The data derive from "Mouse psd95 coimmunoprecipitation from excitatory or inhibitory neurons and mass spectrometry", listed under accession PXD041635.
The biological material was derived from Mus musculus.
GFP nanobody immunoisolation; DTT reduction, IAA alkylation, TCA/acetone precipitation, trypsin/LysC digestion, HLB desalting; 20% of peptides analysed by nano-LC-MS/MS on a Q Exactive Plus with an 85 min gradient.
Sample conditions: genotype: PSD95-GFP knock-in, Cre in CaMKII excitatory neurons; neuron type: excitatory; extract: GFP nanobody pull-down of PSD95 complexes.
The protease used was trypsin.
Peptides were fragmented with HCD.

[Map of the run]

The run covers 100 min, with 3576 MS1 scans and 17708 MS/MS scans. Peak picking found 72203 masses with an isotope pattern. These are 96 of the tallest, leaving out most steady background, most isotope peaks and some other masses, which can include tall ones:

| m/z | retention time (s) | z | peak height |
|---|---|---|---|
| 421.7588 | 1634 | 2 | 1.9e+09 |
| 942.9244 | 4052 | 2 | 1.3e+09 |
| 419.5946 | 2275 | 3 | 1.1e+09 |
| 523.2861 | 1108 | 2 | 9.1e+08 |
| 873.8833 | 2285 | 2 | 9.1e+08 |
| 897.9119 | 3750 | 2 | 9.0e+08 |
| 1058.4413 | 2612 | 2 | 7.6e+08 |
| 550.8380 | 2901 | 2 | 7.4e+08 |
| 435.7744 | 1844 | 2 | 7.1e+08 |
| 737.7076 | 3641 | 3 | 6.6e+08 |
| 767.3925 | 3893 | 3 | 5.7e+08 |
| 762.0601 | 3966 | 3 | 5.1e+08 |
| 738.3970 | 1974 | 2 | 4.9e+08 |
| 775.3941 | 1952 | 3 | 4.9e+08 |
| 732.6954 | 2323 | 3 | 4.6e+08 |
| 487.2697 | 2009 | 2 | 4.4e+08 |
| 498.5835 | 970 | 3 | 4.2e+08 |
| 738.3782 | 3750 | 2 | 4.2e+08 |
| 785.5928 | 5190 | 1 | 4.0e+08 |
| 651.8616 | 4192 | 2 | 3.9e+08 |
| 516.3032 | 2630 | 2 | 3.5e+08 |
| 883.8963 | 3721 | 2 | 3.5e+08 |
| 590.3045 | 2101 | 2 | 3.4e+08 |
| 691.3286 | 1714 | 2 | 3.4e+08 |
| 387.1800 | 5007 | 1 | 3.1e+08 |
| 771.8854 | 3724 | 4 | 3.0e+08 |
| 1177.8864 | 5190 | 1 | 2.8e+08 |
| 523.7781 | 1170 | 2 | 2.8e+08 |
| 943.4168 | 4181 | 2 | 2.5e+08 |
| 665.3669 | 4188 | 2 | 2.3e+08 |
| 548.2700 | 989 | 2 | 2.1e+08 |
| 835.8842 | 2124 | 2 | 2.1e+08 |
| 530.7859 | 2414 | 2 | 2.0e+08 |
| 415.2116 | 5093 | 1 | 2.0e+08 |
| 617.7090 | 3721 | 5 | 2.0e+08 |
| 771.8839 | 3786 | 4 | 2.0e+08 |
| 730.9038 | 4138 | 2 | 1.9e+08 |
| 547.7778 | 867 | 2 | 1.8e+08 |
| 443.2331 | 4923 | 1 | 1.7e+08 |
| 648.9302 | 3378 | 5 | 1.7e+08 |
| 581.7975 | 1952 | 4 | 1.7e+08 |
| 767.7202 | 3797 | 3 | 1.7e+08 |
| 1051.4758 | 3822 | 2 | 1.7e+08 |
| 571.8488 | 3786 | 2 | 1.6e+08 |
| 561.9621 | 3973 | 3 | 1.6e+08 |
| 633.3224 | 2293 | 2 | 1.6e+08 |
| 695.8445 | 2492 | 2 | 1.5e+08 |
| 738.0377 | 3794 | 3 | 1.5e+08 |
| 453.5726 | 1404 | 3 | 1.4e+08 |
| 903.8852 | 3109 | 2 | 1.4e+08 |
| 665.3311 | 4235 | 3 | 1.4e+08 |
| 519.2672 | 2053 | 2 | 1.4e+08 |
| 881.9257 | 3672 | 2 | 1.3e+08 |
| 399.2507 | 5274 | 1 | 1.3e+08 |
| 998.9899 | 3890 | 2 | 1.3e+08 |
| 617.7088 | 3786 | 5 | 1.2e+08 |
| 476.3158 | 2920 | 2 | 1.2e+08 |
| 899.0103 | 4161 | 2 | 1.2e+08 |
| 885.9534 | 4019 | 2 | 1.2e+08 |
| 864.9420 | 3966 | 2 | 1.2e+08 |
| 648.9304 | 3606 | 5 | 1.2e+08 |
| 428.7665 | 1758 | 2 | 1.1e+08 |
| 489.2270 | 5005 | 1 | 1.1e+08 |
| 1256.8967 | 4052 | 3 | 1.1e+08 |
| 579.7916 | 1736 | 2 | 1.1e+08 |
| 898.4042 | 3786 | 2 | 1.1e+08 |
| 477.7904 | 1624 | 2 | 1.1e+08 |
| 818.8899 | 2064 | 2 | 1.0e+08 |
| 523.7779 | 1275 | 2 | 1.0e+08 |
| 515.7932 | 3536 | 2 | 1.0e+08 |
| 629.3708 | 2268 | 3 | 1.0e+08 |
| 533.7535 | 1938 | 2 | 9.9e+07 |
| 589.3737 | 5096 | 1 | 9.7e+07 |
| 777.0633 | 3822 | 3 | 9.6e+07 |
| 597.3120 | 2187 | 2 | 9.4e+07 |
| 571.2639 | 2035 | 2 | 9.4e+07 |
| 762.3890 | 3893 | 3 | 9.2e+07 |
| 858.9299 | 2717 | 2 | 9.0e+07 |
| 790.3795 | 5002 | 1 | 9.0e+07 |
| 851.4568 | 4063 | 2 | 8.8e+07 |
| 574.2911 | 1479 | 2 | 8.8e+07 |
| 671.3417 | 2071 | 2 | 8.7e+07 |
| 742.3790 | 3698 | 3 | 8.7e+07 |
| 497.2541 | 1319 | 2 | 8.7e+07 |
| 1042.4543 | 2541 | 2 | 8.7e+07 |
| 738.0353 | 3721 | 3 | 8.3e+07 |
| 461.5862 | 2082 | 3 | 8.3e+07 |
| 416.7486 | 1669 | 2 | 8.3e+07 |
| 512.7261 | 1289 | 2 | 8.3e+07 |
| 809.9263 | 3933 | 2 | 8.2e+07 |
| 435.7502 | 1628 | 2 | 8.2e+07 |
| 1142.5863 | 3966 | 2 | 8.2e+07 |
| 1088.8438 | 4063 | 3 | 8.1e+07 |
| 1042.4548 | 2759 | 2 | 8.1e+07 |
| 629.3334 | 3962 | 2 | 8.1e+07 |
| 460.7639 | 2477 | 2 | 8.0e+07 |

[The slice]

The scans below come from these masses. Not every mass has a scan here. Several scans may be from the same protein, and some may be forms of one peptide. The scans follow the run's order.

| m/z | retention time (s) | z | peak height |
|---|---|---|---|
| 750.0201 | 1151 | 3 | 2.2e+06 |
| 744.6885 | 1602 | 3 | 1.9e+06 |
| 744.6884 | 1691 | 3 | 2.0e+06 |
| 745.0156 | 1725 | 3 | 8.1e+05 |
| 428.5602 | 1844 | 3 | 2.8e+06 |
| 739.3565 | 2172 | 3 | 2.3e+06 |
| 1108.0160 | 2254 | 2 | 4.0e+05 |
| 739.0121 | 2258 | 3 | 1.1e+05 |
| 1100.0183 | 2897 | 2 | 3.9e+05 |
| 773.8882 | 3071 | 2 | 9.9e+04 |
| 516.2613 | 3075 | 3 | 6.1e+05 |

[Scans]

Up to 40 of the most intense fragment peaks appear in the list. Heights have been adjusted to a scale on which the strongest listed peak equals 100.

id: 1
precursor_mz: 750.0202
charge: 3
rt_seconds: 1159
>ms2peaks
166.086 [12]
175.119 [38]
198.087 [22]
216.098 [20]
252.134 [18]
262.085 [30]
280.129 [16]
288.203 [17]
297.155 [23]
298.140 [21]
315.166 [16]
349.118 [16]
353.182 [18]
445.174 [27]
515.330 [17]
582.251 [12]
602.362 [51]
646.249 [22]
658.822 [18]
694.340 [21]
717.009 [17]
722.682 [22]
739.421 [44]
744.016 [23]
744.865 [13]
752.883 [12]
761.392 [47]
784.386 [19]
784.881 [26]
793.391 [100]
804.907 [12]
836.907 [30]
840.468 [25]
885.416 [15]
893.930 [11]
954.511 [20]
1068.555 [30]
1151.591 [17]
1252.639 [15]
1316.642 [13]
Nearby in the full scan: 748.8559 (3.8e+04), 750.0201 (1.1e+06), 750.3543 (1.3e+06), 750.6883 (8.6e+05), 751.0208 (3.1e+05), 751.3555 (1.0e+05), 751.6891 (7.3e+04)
Call: QSVM[Oxidation]NSPTATM[Oxidation]NNTHSNILR (99%)
Source protein: Glutamate receptor ionotropic, NMDA 2B (Grin2b, Q01097)
Peak assignments: 175.119: y1, 198.087: b2-H2O, 216.098: b2, 262.085: int. M[Oxidation]N, 288.203: y2, 297.155: b3-H2O, 298.140: b3-NH3, 315.166: b3, 349.118: int. M[Oxidation]NS, 445.174: b4-NH3, 515.330: y4, 602.362: y5, 646.249: b6-NH3, 658.822: y11^2, 694.340: y12^2, 739.421: y6, 744.016: p-H2O^3, 744.865: y13^2, 761.392: y14-CH4SO^2, 784.386: y14-H2O^2, 784.881: y14-NH3^2, 793.391: y14^2, 804.907: y15-CH4SO^2, 836.907: y15^2, 840.468: y7, 885.416: y16-NH3^2, 893.930: y16^2, 954.511: y8, 1068.555: y9, 1151.591: y10-CH4SO, 1252.639: y11-CH4SO, 1316.642: y11

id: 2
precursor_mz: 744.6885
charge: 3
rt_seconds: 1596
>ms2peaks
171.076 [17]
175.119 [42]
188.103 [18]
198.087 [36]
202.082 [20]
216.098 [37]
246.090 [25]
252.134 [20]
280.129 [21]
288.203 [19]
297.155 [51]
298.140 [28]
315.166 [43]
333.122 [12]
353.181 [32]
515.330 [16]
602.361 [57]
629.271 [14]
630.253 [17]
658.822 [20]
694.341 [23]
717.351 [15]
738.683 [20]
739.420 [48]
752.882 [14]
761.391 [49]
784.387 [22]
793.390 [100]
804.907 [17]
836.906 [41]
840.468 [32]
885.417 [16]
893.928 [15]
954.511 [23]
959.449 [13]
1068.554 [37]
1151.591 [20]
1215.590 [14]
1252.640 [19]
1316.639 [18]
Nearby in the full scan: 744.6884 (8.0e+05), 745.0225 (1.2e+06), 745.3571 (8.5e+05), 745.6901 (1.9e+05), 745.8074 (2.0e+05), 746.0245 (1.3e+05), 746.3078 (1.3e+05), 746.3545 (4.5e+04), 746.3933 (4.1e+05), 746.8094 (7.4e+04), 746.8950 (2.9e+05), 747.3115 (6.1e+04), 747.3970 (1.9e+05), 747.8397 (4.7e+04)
Compared with scan 1, the neutral mass is about 16.00 Da lighter. Recurring here: scan 1's y8, y9, y11, y11^2, y12^2, y14^2, y15^2 and y16^2.
Call: QSVMNSPTATM[Oxidation]NNTHSNILR (99%)
Source protein: Glutamate receptor ionotropic, NMDA 2B (Grin2b, Q01097)
Peak assignments: 175.119: y1, 188.103: a2, 198.087: b2-H2O, 202.082: int. NS, 216.098: b2, 246.090: int. MN, 288.203: y2, 297.155: b3-H2O, 298.140: b3-NH3, 315.166: b3, 333.122: int. MNS, 515.330: y4, 602.361: y5, 629.271: b6-H2O, 630.253: b6-NH3, 658.822: y11^2, 694.341: y12^2, 738.683: p-H2O^3, 739.420: y6, 761.391: y14-CH4SO^2, 784.387: y14-H2O^2, 793.390: y14^2, 804.907: y15-CH4SO^2, 836.906: y15^2, 840.468: y7, 885.417: y16-NH3^2, 893.928: y16^2, 954.511: y8, 959.449: y17^2, 1068.554: y9, 1151.591: y10-CH4SO, 1215.590: y10, 1252.640: y11-CH4SO, 1316.639: y11

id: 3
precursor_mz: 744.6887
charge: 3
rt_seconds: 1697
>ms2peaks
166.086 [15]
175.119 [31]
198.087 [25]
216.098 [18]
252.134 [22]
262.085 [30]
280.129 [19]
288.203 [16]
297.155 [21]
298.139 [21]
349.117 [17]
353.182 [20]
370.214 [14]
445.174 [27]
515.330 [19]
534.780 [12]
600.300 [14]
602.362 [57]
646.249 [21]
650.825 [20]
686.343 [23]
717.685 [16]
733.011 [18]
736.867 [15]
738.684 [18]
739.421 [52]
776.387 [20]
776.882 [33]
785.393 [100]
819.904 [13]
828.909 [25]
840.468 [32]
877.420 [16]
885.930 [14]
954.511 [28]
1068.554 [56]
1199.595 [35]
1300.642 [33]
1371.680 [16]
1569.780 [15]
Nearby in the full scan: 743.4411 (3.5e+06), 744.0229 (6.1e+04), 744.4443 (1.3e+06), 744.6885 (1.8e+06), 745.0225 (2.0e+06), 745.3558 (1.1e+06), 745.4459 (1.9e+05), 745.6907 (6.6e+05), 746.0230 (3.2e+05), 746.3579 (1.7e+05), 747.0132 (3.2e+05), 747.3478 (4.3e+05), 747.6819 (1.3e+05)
Same precursor as scan 2, but 2 min later. A modification may sit on another residue here, which would move the fragments between the two sites. The peaks in common include scan 2's y1, y2, y4, y5, y6, y7, y8 and y9.
Call: QSVM[Oxidation]NSPTATMNNTHSNILR (99%)
Source protein: Glutamate receptor ionotropic, NMDA 2B (Grin2b, Q01097)
Peak assignments: 175.119: y1, 198.087: b2-H2O, 216.098: b2, 262.085: int. M[Oxidation]N, 288.203: y2, 297.155: b3-H2O, 298.139: b3-NH3, 349.117: int. M[Oxidation]NS, 370.214: y6^2, 445.174: b4-NH3, 515.330: y4, 534.780: y9^2, 600.300: y10^2, 602.362: y5, 646.249: b6-NH3, 650.825: y11^2, 686.343: y12^2, 736.867: y13^2, 738.684: p-H2O^3, 739.421: y6, 776.387: y14-H2O^2, 776.882: y14-NH3^2, 785.393: y14^2, 819.904: y15-H2O^2, 828.909: y15^2, 840.468: y7, 877.420: y16-NH3^2, 885.930: y16^2, 954.511: y8, 1068.554: y9, 1199.595: y10, 1300.642: y11, 1371.680: y12, 1569.780: y14

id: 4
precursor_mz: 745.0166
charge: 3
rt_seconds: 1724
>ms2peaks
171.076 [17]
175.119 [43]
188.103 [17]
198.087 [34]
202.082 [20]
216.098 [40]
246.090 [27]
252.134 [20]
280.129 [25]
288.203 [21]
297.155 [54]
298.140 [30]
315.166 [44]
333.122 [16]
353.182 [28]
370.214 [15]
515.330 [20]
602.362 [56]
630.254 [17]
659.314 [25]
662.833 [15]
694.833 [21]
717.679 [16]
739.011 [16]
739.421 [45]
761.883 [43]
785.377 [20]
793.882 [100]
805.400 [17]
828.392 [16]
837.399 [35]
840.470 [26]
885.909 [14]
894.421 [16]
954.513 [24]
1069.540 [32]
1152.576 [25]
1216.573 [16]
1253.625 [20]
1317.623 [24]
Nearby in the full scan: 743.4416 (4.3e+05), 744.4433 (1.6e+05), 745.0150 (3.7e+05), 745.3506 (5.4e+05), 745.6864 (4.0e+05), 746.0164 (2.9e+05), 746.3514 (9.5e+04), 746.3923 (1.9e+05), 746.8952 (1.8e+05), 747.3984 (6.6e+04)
Compared with scan 3, the neutral mass is about 0.98 Da heavier. Shared peaks include scan 3's y1, y2, y4, y5, y6, y6^2, y7 and y8. Shifted by that mass: that scan's y9 to 1069.540.
Call: QSVMNSPTATM[Oxidation]N[Deamidated]NTHSNILR (95%); or QSVMNSPTATM[Oxidation]NN[Deamidated]THSNILR (5%)
The peaks do not settle the modification site.
Source protein: Glutamate receptor ionotropic, NMDA 2B (Grin2b, Q01097)
Peak assignments, taking the likeliest candidate: 175.119: y1, 188.103: a2, 198.087: b2-H2O, 202.082: int. NS, 216.098: b2, 246.090: int. MN, 288.203: y2, 297.155: b3-H2O, 298.140: b3-NH3, 315.166: b3, 333.122: int. MNS, 370.214: y6^2, 515.330: y4, 602.362: y5, 630.254: b6-NH3, 659.314: y11^2, 662.833: y12-CH4SO^2, 694.833: y12^2, 739.011: p-H2O^3, 739.421: y6, 761.883: y14-CH4SO^2, 785.377: y14-NH3^2, 793.882: y14^2, 805.400: y15-CH4SO^2, 828.392: y15-H2O^2, 837.399: y15^2, 840.470: y7, 885.909: y16-NH3^2, 894.421: y16^2, 954.513: y8, 1069.540: y9, 1152.576: y10-CH4SO, 1216.573: y10, 1253.625: y11-CH4SO, 1317.623: y11

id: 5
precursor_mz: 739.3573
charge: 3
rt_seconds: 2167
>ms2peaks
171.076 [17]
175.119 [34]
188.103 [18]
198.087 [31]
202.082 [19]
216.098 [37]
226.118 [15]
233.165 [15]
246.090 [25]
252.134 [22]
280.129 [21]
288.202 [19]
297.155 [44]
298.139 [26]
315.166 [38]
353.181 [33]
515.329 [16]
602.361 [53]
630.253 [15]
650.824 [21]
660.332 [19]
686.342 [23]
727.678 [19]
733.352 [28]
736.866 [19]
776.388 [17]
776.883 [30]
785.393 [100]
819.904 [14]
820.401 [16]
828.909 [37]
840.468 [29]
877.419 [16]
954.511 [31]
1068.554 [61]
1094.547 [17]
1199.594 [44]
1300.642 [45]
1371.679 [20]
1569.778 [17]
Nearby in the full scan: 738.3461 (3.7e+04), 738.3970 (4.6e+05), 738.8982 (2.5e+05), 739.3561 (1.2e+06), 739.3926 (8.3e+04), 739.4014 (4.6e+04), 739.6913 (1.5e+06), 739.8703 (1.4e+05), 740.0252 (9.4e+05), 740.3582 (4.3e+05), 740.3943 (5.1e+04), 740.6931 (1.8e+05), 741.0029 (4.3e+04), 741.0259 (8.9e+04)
Compared with scan 2, this peptide measures about 15.99 Da lighter. The peaks in common include scan 2's b3, y1, y2, y4, y5, y7, y8 and y9. Moved by the same mass, divided by the ion's charge: scan 2's y10 to 1199.594, y11 to 1300.642, y11^2 to 650.824, y12^2 to 686.342, y14^2 to 785.393.
Call: QSVMNSPTATMNNTHSNILR (99%)
Source protein: Glutamate receptor ionotropic, NMDA 2B (Grin2b, Q01097)
Peak assignments: 175.119: y1, 188.103: a2, 198.087: b2-H2O, 202.082: int. NS, 216.098: b2, 246.090: int. MN, 288.202: y2, 297.155: b3-H2O, 298.139: b3-NH3, 315.166: b3, 515.329: y4, 602.361: y5, 630.253: b6-NH3, 650.824: y11^2, 686.342: y12^2, 733.352: p-H2O^3, 736.866: y13^2, 776.388: y14-H2O^2, 776.883: y14-NH3^2, 785.393: y14^2, 819.904: y15-H2O^2, 820.401: y15-NH3^2, 828.909: y15^2, 840.468: y7, 877.419: y16-NH3^2, 954.511: y8, 1068.554: y9, 1199.594: y10, 1300.642: y11, 1371.679: y12, 1569.778: y14

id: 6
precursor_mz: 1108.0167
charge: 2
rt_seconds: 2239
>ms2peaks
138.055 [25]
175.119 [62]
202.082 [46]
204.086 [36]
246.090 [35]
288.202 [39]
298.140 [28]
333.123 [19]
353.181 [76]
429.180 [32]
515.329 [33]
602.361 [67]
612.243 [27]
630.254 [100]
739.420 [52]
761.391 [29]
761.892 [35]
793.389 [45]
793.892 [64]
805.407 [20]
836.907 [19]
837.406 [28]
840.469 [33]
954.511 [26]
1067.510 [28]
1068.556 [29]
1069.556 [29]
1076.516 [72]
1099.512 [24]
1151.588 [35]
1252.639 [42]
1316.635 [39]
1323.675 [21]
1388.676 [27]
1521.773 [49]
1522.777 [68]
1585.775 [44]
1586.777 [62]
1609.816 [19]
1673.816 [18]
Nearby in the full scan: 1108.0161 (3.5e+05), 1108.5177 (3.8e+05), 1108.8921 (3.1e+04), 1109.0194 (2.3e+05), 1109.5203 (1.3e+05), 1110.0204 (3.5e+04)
Compared with scan 2, the neutral mass is about 17.02 Da lighter. Shared peaks include scan 2's y5, y6, y7, y8, y9, y11, y14^2 and y15^2. Moved by the same mass: scan 2's b3 to 298.140.
Call: [Gln->pyro-Glu]-QSVMNSPTATM[Oxidation]NNTHSNILR (99%)
Source protein: Glutamate receptor ionotropic, NMDA 2B (Grin2b, Q01097)
Peak assignments: 175.119: y1, 202.082: int. NS, 246.090: int. MN, 288.202: y2, 298.140: b3, 333.123: int. MNS, 429.180: b4, 515.329: y4, 602.361: y5, 612.243: b6-H2O, 630.254: b6, 739.420: y6, 761.391: y14-CH4SO^2, 761.892: y14-CH4SO^2 isotope, 793.389: y14^2, 793.892: y14^2 isotope, 836.907: y15^2, 837.406: y15^2 isotope, 840.469: y7, 954.511: y8, 1068.556: y9, 1069.556: y9 isotope, 1151.588: y10-CH4SO, 1252.639: y11-CH4SO, 1316.635: y11, 1323.675: y12-CH4SO, 1521.773: y14-CH4SO, 1522.777: y14-CH4SO isotope, 1585.775: y14, 1586.777: y14 isotope

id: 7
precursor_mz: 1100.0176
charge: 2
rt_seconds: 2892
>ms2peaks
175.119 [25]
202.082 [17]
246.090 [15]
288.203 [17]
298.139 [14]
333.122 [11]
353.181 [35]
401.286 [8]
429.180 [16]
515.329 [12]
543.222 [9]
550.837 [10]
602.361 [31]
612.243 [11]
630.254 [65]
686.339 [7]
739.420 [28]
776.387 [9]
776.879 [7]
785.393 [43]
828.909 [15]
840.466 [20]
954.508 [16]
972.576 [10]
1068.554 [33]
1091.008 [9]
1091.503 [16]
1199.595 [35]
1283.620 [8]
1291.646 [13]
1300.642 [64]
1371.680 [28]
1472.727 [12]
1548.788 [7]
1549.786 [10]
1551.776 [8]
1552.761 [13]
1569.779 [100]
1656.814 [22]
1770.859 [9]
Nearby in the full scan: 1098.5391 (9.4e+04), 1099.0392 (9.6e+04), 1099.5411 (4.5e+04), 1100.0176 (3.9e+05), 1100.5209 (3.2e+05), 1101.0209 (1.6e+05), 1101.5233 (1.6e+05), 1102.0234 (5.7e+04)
Against scan 6, the neutral mass is about 16.00 Da lighter. Recurring here: scan 6's y1, y2, y4, y5, y6, y7, y8 and y9. Moved by the same mass, divided by the ion's charge: that scan's y11 to 1300.642, y14 to 1569.779, y14^2 to 785.393, y15^2 to 828.909.
Call: [Gln->pyro-Glu]-QSVMNSPTATMNNTHSNILR (99%)
Source protein: Glutamate receptor ionotropic, NMDA 2B (Grin2b, Q01097)
Peak assignments: 175.119: y1, 202.082: int. NS, 246.090: int. MN, 288.203: y2, 298.139: b3, 333.122: int. MNS, 401.286: y3, 429.180: b4, 515.329: y4, 543.222: b5, 602.361: y5, 612.243: b6-H2O, 630.254: b6, 686.339: y12^2, 739.420: y6, 776.387: y14-H2O^2, 776.879: y14-NH3^2, 785.393: y14^2, 828.909: y15^2, 840.466: y7, 954.508: y8, 1068.554: y9, 1091.008: p-H2O^2, 1091.503: p-NH3^2, 1199.595: y10, 1283.620: y11-NH3, 1300.642: y11, 1371.680: y12, 1472.727: y13, 1551.776: y14-H2O, 1552.761: y14-NH3, 1569.779: y14, 1656.814: y15, 1770.859: y16

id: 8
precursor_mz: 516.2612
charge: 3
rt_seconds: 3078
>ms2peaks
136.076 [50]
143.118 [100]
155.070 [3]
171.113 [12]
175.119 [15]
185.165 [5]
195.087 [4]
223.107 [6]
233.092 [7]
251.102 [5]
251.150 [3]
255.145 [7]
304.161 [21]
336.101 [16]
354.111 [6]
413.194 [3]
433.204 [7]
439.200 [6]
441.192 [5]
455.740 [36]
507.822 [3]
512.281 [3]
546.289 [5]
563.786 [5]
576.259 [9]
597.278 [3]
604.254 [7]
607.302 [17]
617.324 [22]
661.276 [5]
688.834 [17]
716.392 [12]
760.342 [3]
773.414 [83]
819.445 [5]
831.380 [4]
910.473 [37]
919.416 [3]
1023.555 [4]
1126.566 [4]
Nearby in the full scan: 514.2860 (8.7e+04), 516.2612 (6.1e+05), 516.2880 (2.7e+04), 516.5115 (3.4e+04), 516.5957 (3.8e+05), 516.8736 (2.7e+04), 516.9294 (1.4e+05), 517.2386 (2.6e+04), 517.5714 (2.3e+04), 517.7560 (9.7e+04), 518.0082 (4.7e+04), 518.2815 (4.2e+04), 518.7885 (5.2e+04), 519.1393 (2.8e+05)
Call: GIYSCIHGVAIEER (99%)
Source protein: Glutamate receptor ionotropic, NMDA 2B (Grin2b, Q01097)
Peak assignments: 136.076: Imm-Y, 143.118: a2, 171.113: b2, 175.119: y1, 195.087: int. HG, 223.107: int. YS-CO, 233.092: int. YS-H2O, 251.102: int. YS, 251.150: int. IH, 304.161: y2, 336.101: int. YSC-H2O, 354.111: int. YSC, 433.204: y3, 441.192: int. SCIH, 455.740: y8^2, 512.281: y9^2, 546.289: y4, 563.786: y10^2, 607.302: y11^2, 617.324: y5, 688.834: y12^2, 716.392: y6, 773.414: y7, 831.380: b8, 910.473: y8, 1023.555: y9, 1126.566: y10

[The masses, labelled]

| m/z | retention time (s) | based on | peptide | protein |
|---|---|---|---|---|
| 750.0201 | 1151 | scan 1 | QSVM[Oxidation]NSPTATM[Oxidation]NNTHSNILR | Grin2b |
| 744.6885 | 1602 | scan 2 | QSVMNSPTATM[Oxidation]NNTHSNILR | Grin2b |
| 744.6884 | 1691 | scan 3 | QSVM[Oxidation]NSPTATMNNTHSNILR | Grin2b |
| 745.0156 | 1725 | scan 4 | QSVMNSPTATM[Oxidation]N[Deamidated]NTHSNILR (site uncertain) | Grin2b |
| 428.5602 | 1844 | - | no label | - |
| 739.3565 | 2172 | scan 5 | QSVMNSPTATMNNTHSNILR | Grin2b |
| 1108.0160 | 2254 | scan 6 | [Gln->pyro-Glu]-QSVMNSPTATM[Oxidation]NNTHSNILR | Grin2b |
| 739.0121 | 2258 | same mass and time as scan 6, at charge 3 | [Gln->pyro-Glu]-QSVMNSPTATM[Oxidation]NNTHSNILR | Grin2b |
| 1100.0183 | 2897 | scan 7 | [Gln->pyro-Glu]-QSVMNSPTATMNNTHSNILR | Grin2b |
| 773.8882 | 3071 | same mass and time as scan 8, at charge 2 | GIYSCIHGVAIEER | Grin2b |
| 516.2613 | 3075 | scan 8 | GIYSCIHGVAIEER | Grin2b |

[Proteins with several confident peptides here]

- Scans 1, 2, 3, 4, 5, 6, 7 and 8: 2 peptides of Glutamate receptor ionotropic, NMDA 2B (Grin2b, Q01097). These scans cover residues 867-900 of its 1482 residues.